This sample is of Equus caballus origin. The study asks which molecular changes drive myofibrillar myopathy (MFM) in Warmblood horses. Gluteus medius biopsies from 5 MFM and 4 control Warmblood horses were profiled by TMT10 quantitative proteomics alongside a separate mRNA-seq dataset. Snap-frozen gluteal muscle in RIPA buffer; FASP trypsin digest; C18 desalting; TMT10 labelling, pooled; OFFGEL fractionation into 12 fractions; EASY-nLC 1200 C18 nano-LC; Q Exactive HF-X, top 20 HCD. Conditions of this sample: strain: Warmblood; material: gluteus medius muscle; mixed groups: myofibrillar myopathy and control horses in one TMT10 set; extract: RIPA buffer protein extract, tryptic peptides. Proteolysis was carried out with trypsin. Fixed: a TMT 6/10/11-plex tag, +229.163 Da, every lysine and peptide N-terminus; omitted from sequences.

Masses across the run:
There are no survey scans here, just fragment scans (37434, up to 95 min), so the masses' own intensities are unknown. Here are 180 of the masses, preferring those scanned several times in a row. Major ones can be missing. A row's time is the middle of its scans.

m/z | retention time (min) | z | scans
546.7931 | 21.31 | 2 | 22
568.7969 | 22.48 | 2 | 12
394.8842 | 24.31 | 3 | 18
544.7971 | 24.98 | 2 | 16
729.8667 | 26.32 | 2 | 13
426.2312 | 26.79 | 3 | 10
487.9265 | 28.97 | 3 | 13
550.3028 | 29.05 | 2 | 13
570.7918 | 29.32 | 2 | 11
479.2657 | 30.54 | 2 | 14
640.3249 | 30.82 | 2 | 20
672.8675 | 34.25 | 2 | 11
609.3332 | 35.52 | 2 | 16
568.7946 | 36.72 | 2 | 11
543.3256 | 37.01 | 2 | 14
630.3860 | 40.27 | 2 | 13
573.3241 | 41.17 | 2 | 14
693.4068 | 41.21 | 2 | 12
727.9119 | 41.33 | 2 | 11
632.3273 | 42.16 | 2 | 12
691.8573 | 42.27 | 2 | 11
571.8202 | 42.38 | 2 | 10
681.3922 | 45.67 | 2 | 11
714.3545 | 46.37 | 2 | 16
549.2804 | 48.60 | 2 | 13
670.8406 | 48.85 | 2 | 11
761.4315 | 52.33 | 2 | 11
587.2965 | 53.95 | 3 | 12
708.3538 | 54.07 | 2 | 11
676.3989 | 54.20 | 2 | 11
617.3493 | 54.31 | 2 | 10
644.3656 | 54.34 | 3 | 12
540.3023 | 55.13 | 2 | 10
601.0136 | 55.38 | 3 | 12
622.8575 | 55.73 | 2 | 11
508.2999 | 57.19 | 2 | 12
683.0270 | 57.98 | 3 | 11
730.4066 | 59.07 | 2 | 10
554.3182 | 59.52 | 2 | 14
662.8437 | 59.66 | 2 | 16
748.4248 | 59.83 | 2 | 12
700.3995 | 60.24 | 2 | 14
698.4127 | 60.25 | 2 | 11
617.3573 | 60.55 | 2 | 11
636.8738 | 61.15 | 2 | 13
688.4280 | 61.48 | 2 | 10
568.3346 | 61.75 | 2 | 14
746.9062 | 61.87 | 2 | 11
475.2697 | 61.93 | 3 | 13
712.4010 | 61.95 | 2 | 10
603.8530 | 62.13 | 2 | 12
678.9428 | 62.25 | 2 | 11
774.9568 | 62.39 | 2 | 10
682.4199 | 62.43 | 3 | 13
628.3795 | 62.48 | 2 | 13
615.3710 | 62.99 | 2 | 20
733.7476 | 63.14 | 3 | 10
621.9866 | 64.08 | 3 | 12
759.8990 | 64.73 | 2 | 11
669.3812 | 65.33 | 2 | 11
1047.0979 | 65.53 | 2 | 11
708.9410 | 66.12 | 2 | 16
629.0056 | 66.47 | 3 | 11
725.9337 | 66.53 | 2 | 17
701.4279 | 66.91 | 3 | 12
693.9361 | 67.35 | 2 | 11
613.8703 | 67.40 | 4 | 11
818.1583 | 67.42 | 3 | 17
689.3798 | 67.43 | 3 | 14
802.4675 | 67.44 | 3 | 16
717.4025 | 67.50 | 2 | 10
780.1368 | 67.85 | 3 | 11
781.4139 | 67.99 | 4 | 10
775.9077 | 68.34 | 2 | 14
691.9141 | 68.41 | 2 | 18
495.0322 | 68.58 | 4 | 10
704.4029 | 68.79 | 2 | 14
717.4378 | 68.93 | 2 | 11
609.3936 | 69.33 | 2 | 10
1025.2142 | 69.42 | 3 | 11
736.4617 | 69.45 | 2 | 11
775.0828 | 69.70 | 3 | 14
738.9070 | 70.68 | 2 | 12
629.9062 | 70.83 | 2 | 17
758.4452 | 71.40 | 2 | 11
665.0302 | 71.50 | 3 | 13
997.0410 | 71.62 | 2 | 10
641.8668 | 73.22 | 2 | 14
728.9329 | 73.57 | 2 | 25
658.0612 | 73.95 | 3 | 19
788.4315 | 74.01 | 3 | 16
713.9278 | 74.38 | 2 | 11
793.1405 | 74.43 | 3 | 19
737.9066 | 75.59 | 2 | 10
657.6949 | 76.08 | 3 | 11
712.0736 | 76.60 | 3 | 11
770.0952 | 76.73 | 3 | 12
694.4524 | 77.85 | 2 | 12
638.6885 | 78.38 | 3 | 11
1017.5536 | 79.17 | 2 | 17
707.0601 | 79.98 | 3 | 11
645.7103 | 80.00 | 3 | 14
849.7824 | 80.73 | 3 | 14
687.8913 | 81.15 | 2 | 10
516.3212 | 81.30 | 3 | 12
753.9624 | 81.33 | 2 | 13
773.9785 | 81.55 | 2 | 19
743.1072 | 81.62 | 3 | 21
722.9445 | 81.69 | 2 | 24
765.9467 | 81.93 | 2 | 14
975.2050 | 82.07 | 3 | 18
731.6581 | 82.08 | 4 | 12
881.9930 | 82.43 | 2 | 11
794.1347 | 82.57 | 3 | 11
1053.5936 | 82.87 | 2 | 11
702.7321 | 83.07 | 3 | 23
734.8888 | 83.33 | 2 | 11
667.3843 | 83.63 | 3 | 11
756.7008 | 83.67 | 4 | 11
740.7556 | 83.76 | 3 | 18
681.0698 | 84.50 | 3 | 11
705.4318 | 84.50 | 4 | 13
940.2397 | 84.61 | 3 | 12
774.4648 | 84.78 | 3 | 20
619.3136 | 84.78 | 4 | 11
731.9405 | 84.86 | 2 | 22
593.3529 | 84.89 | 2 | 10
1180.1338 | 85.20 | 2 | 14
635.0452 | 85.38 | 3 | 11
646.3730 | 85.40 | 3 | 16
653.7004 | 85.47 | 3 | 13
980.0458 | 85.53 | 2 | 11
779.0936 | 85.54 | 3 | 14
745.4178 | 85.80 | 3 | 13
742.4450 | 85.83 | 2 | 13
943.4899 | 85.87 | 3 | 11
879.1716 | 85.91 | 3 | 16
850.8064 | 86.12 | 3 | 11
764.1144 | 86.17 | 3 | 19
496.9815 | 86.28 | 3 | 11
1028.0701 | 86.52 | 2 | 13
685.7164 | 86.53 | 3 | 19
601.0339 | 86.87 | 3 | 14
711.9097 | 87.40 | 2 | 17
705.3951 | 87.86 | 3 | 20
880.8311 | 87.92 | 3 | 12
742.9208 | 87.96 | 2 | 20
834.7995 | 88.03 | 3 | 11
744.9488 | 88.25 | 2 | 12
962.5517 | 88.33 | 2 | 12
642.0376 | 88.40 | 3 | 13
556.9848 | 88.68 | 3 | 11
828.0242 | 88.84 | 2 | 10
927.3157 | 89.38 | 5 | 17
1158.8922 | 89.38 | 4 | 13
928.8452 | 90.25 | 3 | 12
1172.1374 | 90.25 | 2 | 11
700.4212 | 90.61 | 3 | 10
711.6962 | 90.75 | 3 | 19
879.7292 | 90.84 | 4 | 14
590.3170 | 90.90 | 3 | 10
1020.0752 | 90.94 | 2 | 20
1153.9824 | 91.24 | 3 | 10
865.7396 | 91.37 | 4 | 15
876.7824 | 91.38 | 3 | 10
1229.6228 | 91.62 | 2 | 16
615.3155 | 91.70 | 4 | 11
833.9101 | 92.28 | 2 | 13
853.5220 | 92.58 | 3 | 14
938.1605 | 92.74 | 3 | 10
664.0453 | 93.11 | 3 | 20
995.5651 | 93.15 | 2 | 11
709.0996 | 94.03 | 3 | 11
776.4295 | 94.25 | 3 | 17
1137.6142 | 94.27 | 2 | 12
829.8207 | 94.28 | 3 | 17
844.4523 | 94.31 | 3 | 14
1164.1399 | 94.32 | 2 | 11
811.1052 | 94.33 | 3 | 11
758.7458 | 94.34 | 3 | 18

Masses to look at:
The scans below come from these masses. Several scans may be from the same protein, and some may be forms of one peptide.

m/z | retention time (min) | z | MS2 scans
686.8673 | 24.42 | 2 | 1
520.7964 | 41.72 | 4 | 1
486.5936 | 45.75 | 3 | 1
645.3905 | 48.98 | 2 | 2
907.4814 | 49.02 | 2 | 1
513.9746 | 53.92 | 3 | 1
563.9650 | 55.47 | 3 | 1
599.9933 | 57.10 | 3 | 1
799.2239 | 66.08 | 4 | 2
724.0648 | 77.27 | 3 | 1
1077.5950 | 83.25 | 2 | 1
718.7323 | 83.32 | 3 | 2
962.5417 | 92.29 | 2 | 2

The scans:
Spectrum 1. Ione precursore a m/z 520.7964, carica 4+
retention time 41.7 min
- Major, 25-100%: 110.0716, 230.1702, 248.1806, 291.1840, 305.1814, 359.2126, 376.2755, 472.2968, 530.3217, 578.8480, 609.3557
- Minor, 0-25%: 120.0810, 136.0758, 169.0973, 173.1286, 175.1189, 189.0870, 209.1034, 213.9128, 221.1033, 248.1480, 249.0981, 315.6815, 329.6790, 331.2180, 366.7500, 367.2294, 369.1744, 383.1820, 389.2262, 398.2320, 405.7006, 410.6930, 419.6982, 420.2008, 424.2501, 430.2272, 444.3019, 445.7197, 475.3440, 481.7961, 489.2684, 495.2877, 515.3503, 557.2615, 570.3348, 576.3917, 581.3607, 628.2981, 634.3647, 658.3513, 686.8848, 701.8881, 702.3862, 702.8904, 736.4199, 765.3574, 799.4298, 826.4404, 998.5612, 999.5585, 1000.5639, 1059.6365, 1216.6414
First choice: EIHVSEPPTETVRK, probability 0.99
Ions assigned: 110.07 immonium H, 230.17 cleaved tag, 305.18 b3++, 331.22 a1+, 359.21 b1+, 366.75 y4++, 376.28 y1+, 389.23 b5-H2O++, 398.23 b5++, 444.30 a2+, 472.30 b2+, 481.80 y6++, 515.35 y2-NH3+, 530.32 y7++, 570.33 y8-NH3++, 578.85 y8++, 581.36 a3+, 609.36 b3+, 634.36 y9-H2O++, 686.88 y10++, 736.42 y11++, 1059.64 y7+

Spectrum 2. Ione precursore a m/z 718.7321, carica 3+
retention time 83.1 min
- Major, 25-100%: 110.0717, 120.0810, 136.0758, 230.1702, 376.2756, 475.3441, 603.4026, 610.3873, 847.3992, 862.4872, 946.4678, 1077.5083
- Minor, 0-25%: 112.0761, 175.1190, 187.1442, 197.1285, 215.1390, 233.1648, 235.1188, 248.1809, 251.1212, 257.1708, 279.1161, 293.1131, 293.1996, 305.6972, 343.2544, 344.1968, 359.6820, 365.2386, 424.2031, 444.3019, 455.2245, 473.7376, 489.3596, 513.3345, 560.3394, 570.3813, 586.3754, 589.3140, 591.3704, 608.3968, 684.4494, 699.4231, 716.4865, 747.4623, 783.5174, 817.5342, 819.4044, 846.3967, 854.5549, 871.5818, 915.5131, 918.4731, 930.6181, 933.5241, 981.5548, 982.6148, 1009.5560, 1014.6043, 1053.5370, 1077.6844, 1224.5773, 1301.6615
First choice: ASSNEEVMFLTIQVK, probability 0.99
Ions assigned: 120.08 immonium F, 187.14 LT-CO internal, 197.13 LT-H2O internal, 215.14 LT internal, 230.17 cleaved tag, 251.12 MF-CO internal, 279.12 MF internal, 376.28 y1+, 475.34 y2+, 586.38 y3-NH3+, 589.31 b4+, 603.40 y3+, 716.49 y4+, 817.53 y5+, 819.40 a6+, 847.40 b6+, 918.47 a7+, 930.62 y6+, 946.47 b7+, 1077.51 b8+, 1077.68 y7+, 1224.58 b9+

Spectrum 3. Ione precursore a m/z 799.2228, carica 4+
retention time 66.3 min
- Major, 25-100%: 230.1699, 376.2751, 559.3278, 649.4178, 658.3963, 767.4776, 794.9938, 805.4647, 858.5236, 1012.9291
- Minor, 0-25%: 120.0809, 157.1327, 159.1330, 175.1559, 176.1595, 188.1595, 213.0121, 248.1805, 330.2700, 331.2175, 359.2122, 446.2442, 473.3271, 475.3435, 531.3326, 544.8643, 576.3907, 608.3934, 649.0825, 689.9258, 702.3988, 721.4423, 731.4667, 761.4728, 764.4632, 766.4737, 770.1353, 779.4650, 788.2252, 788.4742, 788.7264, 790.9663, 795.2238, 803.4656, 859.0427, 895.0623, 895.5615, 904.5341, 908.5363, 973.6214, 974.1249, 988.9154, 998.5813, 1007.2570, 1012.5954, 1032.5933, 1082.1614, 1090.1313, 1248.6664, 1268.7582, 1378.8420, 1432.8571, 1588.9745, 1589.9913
First choice: ESLVFVQTDKPIYKPGQTVK, probability 0.99
Ions assigned: 120.08 immonium F, 230.17 cleaved tag, 331.22 a1+, 359.21 b1+, 376.28 y1+, 446.24 b2+, 475.34 y2+, 531.33 a3+, 559.33 b3+, 576.39 y3+, 608.39 y7++, 649.42 y11+++, 658.40 b4+, 689.93 y8++, 702.40 QTDK internal, 721.44 y13+++, 731.47 KPIY internal, 761.47 y5+, 779.47 b14+++, 794.99 y10++, 803.47 b10++, 805.46 b5+, 858.52 y6+, 904.53 b6+, 908.54 b12++, 973.62 y11++, 974.12 y11++ isotope, 1032.59 b7+, 1248.67 b9+, 1268.76 y16++, 1378.84 y8+, 1588.97 y10+, 1589.99 y10+ isotope

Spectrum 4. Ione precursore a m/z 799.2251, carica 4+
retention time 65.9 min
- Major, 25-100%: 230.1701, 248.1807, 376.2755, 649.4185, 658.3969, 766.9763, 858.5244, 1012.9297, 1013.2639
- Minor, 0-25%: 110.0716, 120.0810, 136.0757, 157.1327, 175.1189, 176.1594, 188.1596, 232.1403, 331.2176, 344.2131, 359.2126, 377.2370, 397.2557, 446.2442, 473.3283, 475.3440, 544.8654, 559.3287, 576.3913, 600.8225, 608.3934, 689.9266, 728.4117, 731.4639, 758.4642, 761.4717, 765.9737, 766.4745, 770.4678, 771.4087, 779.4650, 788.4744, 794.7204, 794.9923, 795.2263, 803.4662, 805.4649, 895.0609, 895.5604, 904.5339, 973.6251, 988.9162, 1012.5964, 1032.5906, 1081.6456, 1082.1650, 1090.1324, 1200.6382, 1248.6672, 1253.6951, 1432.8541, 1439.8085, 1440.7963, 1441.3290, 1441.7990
Same precursor as scan 3 and at about the same time. Recurring here: scan 3's y3+, y5+, y6+, y7++, y8++, y10++, y11++ and y11+++.
First choice: ESLVFVQTDKPIYKPGQTVK, probability 0.99
Ions assigned: 120.08 immonium F, 136.08 immonium Y, 230.17 cleaved tag, 331.22 a1+, 344.21 y4-NH3++, 359.21 b1+, 376.28 y1+, 446.24 b2+, 475.34 y2+, 559.33 b3+, 576.39 y3+, 608.39 y7++, 649.42 y11+++, 658.40 b4+, 689.93 y8++, 731.46 KPIY internal, 761.47 y5+, 779.47 b14+++, 794.72 precursor-H2O++++, 794.99 y10++, 803.47 b10++, 805.46 b5+, 858.52 y6+, 904.53 b6+, 973.63 y11++, 1032.59 b7+, 1248.67 b9+

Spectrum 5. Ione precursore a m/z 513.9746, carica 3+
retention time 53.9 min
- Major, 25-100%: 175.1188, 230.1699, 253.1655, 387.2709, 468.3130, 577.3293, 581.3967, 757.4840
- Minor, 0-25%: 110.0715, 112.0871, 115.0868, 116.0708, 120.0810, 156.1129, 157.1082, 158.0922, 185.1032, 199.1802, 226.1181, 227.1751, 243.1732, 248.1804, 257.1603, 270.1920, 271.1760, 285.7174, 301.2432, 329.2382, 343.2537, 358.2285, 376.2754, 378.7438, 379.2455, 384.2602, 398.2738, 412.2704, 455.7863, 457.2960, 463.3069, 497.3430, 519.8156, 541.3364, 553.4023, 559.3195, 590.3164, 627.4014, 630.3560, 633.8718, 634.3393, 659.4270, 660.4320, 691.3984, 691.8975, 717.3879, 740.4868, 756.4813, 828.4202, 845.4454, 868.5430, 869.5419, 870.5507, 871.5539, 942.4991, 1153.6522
First choice: VRLPQSAGDLVR, probability 0.99
Ions assigned: 112.09 immonium R-NH3, 157.11 y1-H2O+, 158.09 y1-NH3+, 175.12 y1+, 226.12 PQ internal, 230.17 cleaved tag, 243.17 b2++, 257.16 y2-NH3+, 270.19 RL internal, 301.24 a1+, 329.24 b1+, 387.27 y3+, 412.27 b5++, 455.79 b6++, 468.31 b2-NH3+, 519.82 b8++, 559.32 y5+, 577.33 b9++, 581.40 b3-NH3+, 630.36 y6+, 633.87 b10++, 717.39 y7+, 828.42 y8-NH3+, 845.45 y8+, 942.50 y9+, 1153.65 b9+

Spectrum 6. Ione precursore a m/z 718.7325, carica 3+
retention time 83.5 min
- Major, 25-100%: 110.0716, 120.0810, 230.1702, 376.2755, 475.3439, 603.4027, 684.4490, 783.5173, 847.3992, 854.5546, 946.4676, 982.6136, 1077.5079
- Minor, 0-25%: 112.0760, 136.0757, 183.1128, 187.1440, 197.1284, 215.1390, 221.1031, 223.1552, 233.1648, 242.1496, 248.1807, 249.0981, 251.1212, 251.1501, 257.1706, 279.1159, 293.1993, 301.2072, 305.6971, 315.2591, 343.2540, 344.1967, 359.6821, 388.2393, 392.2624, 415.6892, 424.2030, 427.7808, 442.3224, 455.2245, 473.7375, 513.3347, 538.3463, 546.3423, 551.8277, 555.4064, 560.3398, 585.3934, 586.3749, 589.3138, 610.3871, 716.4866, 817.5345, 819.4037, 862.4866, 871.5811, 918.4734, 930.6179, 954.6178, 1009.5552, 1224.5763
The same precursor as scan 2 and at about the same time. The peaks in common include that scan's b8+, b9+, y1+, y2+, y3+, y4+, y5+ and y6+.
First choice: ASSNEEVMFLTIQVK, probability 0.99
Ions assigned: 120.08 immonium F, 187.14 LT-CO internal, 197.13 LT-H2O internal, 215.14 LT internal, 230.17 cleaved tag, 242.15 IQ internal, 251.12 MF-CO internal, 279.12 MF internal, 301.21 b1+, 376.28 y1+, 388.24 b2+, 475.34 y2+, 585.39 y3-H2O+, 586.37 y3-NH3+, 589.31 b4+, 603.40 y3+, 716.49 y4+, 817.53 y5+, 819.40 a6+, 847.40 b6+, 918.47 a7+, 930.62 y6+, 946.47 b7+, 1077.51 b8+, 1224.58 b9+

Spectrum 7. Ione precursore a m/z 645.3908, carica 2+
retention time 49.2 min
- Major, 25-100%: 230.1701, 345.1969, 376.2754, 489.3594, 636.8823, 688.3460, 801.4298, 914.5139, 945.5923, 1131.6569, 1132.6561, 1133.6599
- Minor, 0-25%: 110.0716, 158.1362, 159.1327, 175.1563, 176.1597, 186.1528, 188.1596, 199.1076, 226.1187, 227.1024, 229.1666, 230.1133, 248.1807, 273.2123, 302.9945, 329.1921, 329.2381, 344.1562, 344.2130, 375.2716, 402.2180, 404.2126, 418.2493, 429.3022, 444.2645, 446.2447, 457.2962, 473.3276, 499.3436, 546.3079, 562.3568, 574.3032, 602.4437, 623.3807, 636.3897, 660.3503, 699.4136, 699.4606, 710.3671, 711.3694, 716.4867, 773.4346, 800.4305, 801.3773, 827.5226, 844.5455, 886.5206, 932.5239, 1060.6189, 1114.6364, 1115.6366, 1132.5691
First choice: DTQNLLK, probability 0.99
Ions assigned: 230.11 TQ internal, 230.17 cleaved tag, 344.16 TQN internal, 345.20 b1+, 376.28 y1+, 418.25 a2+, 446.24 b2+, 489.36 y2+, 546.31 a3+, 574.30 b3+, 602.44 y3+, 636.39 precursor-H2O++, 636.88 precursor-NH3++, 660.35 a4+, 688.35 b4+, 699.46 y4-NH3+, 716.49 y4+, 773.43 a5+, 801.43 b5+, 827.52 y5-NH3+, 844.55 y5+, 886.52 a6+, 914.51 b6+, 945.59 y6+

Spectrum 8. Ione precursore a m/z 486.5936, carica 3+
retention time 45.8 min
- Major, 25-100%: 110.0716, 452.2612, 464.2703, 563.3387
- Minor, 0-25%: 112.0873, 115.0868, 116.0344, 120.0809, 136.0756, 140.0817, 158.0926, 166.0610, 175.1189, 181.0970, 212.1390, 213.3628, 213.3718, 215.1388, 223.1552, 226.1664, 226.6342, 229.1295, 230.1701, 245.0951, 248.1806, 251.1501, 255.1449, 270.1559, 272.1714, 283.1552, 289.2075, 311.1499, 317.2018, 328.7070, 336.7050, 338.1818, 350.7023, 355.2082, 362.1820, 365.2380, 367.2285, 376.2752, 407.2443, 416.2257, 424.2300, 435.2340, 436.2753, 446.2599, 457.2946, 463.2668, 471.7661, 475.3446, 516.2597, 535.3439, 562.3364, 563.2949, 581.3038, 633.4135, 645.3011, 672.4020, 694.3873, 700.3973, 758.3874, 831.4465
First choice: SFVHLEPM[Oxidation]PR, probability 0.99
Ions assigned: 110.07 immonium H, 112.09 immonium R-NH3, 120.08 immonium F, 158.09 y1-NH3+, 175.12 y1+, 223.16 HL-CO internal, 230.17 cleaved tag, 245.10 PM[Oxidation] internal, 251.15 HL internal, 255.14 y2-NH3+, 272.17 y2+, 289.21 a1+, 317.20 b1+, 350.70 b4++, 355.21 y3-CH4SO+, 407.24 b5++, 436.28 a2+, 446.26 b2-H2O+, 452.26 y4-CH4SO+, 464.27 b2+, 471.77 b6++, 516.26 y4+, 535.34 a3+, 563.34 b3+, 581.30 y5-CH4SO+, 645.30 y5+, 672.40 a4+, 694.39 y6-CH4SO+, 700.40 b4+, 758.39 y6+, 831.45 y7-CH4SO+

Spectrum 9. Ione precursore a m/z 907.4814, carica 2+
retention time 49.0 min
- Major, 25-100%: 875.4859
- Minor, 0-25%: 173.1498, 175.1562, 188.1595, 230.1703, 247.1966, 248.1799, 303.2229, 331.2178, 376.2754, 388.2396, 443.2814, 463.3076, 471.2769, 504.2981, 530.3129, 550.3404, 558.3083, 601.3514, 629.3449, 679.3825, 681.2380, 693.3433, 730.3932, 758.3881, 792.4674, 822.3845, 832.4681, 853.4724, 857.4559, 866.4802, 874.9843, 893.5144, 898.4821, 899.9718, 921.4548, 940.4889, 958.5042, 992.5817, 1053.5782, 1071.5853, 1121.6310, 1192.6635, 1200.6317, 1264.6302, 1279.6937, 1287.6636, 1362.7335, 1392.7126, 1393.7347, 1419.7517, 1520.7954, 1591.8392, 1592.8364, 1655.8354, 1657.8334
First choice: TGM[Oxidation]SAEVTIESSK, probability 0.99
Ions assigned: 230.17 cleaved tag, 303.22 a1+, 331.22 b1+, 376.28 y1+, 388.24 b2+, 463.31 y2+, 471.28 b3-CH4SO+, 550.34 y3+, 558.31 b4-CH4SO+, 629.34 b5-CH4SO+, 679.38 y4+, 693.34 b5+, 758.39 b6-CH4SO+, 792.47 y5+, 822.38 b6+, 857.46 b7-CH4SO+, 875.49 precursor-CH4SO++, 893.51 y6+, 898.48 precursor-H2O++, 921.45 b7+, 958.50 b8-CH4SO+, 992.58 y7+, 1071.59 b9-CH4SO+, 1121.63 y8+, 1192.66 y9+, 1200.63 b10-CH4SO+, 1264.63 b10+, 1279.69 y10+, 1287.66 b11-CH4SO+, 1362.73 y11-CH4SO+, 1419.75 y12-CH4SO+

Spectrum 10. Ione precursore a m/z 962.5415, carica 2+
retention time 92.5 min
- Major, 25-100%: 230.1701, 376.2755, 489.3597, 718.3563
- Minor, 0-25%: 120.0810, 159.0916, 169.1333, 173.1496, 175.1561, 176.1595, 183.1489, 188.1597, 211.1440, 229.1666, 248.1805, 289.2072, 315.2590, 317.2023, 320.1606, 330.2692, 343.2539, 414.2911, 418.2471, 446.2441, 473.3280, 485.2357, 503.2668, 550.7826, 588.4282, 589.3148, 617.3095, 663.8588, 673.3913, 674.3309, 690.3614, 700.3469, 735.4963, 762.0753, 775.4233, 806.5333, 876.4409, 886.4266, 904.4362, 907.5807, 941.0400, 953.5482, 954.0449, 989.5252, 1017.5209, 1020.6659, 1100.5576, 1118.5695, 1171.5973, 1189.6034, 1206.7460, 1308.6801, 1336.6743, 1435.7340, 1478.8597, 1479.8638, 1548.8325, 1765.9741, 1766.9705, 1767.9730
First choice: SEGNTWLTAFVLK, probability 0.99
Ions assigned: 120.08 immonium F, 159.09 immonium W, 230.17 cleaved tag, 289.21 a1+, 317.20 b1+, 320.16 TAF internal, 376.28 y1+, 418.25 a2+, 446.24 b2+, 489.36 y2+, 503.27 b3+, 588.43 y3+, 589.31 a4+, 617.31 b4+, 690.36 a5+, 700.35 b5-H2O+, 718.36 b5+, 735.50 y4+, 806.53 y5+, 876.44 a6+, 886.43 b6-H2O+, 904.44 b6+, 907.58 y6+, 953.55 precursor-H2O++, 954.04 precursor-NH3++, 989.53 a7+, 1017.52 b7+, 1020.67 y7+, 1100.56 b8-H2O+, 1118.57 b8+, 1171.60 b9-H2O+, 1189.60 b9+, 1206.75 y8+, 1308.68 a10+, 1336.67 b10+, 1435.73 b11+, 1478.86 y11+, 1479.86 y11+ isotope, 1548.83 b12+

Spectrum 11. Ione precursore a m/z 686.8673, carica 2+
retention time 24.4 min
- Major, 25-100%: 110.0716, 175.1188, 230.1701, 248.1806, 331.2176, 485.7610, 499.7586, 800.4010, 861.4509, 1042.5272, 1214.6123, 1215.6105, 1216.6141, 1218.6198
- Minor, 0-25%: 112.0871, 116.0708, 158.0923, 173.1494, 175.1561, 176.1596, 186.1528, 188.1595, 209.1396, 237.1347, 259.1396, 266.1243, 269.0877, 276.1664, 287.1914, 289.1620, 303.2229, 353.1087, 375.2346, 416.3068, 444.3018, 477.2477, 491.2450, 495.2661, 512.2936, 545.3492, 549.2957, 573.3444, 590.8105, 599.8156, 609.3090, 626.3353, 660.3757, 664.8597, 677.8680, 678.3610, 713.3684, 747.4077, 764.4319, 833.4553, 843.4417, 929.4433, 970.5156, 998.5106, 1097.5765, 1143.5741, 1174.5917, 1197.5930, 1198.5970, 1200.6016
First choice: TLESSNHVTR, probability 0.99
Ions assigned: 110.07 immonium H, 112.09 immonium R-NH3, 158.09 y1-NH3+, 175.12 y1+, 209.14 HV-CO internal, 230.17 cleaved tag, 237.13 HV internal, 259.14 y2-NH3+, 276.17 y2+, 303.22 a1+, 331.22 b1+, 375.23 y3+, 416.31 a2+, 444.30 b2+, 491.25 b7-NH3++, 495.27 y4-NH3+, 499.76 b7++, 512.29 y4+, 545.35 a3+, 549.30 b8++, 573.34 b3+, 590.81 b9-H2O++, 599.82 b9++, 609.31 y5-NH3+, 626.34 y5+, 660.38 b4+, 677.87 precursor-H2O++, 678.36 precursor-NH3++, 713.37 y6+, 747.41 b5+, 800.40 y7+, 833.46 a6+, 843.44 b6-H2O+, 861.45 b6+, 929.44 y8+, 970.52 a7+, 998.51 b7+, 1042.53 y9+, 1097.58 b8+

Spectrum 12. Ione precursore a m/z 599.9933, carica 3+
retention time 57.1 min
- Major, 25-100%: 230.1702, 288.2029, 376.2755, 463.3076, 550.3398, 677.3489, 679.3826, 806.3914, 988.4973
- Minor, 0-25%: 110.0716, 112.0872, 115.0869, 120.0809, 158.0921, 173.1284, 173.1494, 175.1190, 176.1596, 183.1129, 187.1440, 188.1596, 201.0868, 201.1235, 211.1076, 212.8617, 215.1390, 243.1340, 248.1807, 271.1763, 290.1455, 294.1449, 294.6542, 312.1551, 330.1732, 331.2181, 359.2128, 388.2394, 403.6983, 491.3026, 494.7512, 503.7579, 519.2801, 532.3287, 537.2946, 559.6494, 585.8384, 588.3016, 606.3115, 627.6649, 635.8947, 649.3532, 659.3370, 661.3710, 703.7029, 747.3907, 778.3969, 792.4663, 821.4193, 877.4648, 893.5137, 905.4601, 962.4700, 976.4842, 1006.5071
Against scan 9, this peptide measures about 15.99 Da lighter. The peaks in common include scan 9's b1+, b2+, y1+, y2+, y3+, y4+, y5+ and y6+. Moved by the same mass: scan 9's b5+ to 677.35, b6+ to 806.39, b7+ to 905.46.
First choice: TGMSAEVTIESSK, probability 0.99
Ions assigned: 173.13 VT-CO internal, 183.11 VT-H2O internal, 187.14 TI-CO internal, 201.09 AE internal, 201.12 VT internal, 215.14 TI internal, 230.17 cleaved tag, 243.13 IE internal, 331.22 b1+, 376.28 y1+, 388.24 b2+, 463.31 y2+, 519.28 b3+, 532.33 y3-H2O+, 550.34 y3+, 588.30 b4-H2O+, 606.31 b4+, 649.35 a5+, 659.34 b5-H2O+, 661.37 y4-H2O+, 677.35 b5+, 679.38 y4+, 778.40 a6+, 792.47 y5+, 806.39 b6+, 877.46 a7+, 893.51 y6+, 905.46 b7+, 988.50 b8-H2O+, 1006.51 b8+

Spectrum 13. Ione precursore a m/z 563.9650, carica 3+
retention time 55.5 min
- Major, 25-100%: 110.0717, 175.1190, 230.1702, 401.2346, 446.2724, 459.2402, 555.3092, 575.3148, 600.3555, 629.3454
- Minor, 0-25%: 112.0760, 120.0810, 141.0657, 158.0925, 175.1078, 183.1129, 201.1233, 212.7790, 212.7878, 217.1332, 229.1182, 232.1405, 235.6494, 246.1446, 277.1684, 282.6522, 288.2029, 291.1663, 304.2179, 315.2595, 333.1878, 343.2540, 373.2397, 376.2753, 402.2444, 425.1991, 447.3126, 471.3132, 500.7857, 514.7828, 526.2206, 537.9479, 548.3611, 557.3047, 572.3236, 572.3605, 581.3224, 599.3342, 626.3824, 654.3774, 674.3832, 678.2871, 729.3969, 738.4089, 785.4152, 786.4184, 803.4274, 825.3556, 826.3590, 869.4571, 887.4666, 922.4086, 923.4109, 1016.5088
First choice: IQEEGTEVELTGR, probability 0.99
Ions assigned: 158.09 y1-NH3+, 175.12 y1+, 230.17 cleaved tag, 232.14 y2+, 315.26 a1+, 333.19 y3+, 343.25 b1+, 446.27 y4+, 471.31 b2+, 557.30 y5-H2O+, 572.36 a3+, 575.31 y5+, 600.36 b3+, 674.38 y6+, 729.40 b4+, 785.42 y7-H2O+, 786.42 b5+, 803.43 y7+, 869.46 b6-H2O+, 887.47 b6+, 1016.51 b7+

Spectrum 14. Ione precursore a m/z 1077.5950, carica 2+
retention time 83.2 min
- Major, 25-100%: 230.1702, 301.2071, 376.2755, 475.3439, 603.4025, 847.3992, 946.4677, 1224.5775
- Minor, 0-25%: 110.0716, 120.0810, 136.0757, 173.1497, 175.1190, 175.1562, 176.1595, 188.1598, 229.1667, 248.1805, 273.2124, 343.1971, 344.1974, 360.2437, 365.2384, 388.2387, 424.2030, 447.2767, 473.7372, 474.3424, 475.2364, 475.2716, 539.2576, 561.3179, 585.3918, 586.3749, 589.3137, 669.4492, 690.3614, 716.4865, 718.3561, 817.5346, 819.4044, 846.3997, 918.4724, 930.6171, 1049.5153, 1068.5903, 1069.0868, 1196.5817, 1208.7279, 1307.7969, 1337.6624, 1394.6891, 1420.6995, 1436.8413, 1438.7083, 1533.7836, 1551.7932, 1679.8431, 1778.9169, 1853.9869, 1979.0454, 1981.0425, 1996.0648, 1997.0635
The same neutral mass as scan 6, in a different charge state and at about the same time. The peaks in common include that scan's b7+, b9+, y1+, y2+, y3+, y4+, y5+ and y6+.
First choice: ASSNEEVMFLTIQVK, probability 0.99
Ions assigned: 120.08 immonium F, 230.17 cleaved tag, 273.21 a1+, 301.21 b1+, 343.20 TIQ internal, 360.24 a2+, 376.28 y1+, 388.24 b2+, 447.28 a3+, 475.27 b3+, 475.34 y2+, 561.32 a4+, 585.39 y3-H2O+, 586.37 y3-NH3+, 589.31 b4+, 603.40 y3+, 690.36 a5+, 716.49 y4+, 718.36 b5+, 817.53 y5+, 819.40 a6+, 847.40 b6+, 918.47 a7+, 930.62 y6+, 946.47 b7+, 1068.59 precursor-H2O++, 1069.09 precursor-NH3++, 1196.58 a9+, 1208.73 y8+, 1224.58 b9+, 1307.80 y9+, 1337.66 b10+, 1420.70 b11-H2O+, 1436.84 y10+, 1438.71 b11+, 1533.78 b12-H2O+, 1551.79 b12+, 1679.84 b13+, 1778.92 b14+, 1853.99 y14+

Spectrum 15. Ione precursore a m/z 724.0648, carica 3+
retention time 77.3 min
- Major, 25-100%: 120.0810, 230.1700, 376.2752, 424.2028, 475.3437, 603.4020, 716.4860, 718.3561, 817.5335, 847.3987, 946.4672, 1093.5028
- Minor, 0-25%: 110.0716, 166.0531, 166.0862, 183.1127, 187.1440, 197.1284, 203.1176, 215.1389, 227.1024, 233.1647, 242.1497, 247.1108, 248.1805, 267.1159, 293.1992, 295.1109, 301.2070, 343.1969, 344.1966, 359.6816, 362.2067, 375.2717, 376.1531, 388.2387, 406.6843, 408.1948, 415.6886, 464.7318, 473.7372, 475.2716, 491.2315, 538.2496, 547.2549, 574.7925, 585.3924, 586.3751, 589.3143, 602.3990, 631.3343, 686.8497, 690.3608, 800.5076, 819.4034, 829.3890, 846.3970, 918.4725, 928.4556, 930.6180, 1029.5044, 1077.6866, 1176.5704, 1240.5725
Against scan 6, this peptide measures about 16.00 Da heavier. Shared peaks include that scan's b6+, b7+, y1+, y2+, y3+, y4+, y5+ and y6+. Shifted by that mass: that scan's b8+ to 1093.50, b9+ to 1240.57.
First choice: ASSNEEVM[Oxidation]FLTIQVK, probability 0.99
Ions assigned: 120.08 immonium F, 187.14 LT-CO internal, 197.13 LT-H2O internal, 215.14 LT internal, 230.17 cleaved tag, 242.15 IQ internal, 247.11 VM[Oxidation] internal, 267.12 M[Oxidation]F-CO internal, 295.11 M[Oxidation]F internal, 301.21 b1+, 343.20 TIQ internal, 344.20 FLT-H2O internal, 362.21 FLT internal, 376.15 EVM[Oxidation] internal, 376.28 y1+, 388.24 b2+, 408.19 M[Oxidation]FL internal, 475.27 b3+, 475.34 y2+, 585.39 y3-H2O+, 586.38 y3-NH3+, 589.31 b4+, 603.40 y3+, 690.36 a5+, 716.49 y4+, 718.36 b5+, 800.51 y5-NH3+, 817.53 y5+, 819.40 a6+, 829.39 b6-H2O+, 847.40 b6+, 918.47 a7+, 928.46 b7-H2O+, 930.62 y6+, 946.47 b7+, 1029.50 b8-CH4SO+, 1077.69 y7+, 1093.50 b8+, 1176.57 b9-CH4SO+, 1240.57 b9+

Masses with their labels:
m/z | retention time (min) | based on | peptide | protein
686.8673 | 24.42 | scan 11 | TLESSNHVTR | A2M
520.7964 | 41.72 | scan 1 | EIHVSEPPTETVRK | A2M
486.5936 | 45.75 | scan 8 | SFVHLEPM[Oxidation]PR | A2M
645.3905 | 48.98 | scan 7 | DTQNLLK | A2M
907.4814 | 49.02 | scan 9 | TGM[Oxidation]SAEVTIESSK | A2M
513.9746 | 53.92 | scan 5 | VRLPQSAGDLVR | NTAN1
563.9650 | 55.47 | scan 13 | IQEEGTEVELTGR | A2M
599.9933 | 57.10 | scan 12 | TGMSAEVTIESSK | A2M
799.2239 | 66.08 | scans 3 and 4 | ESLVFVQTDKPIYKPGQTVK | A2M
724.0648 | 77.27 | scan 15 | ASSNEEVM[Oxidation]FLTIQVK | A2M
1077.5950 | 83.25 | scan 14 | ASSNEEVMFLTIQVK | A2M
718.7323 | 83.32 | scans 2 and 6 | ASSNEEVMFLTIQVK | A2M
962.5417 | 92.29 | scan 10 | SEGNTWLTAFVLK | A2M

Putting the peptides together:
- Scans 1, 2, 3, 4, 6, 7, 8, 9, 10, 11, 12, 13, 14 and 15: 9 peptides of Alpha-2-macroglobulin (A2M, F6RI47). These scans cover residues 94-108, 126-145, 326-338, 457-466, 723-736, 964-970, 1038-1050, 1275-1287 and 1400-1409 of its 1476 residues.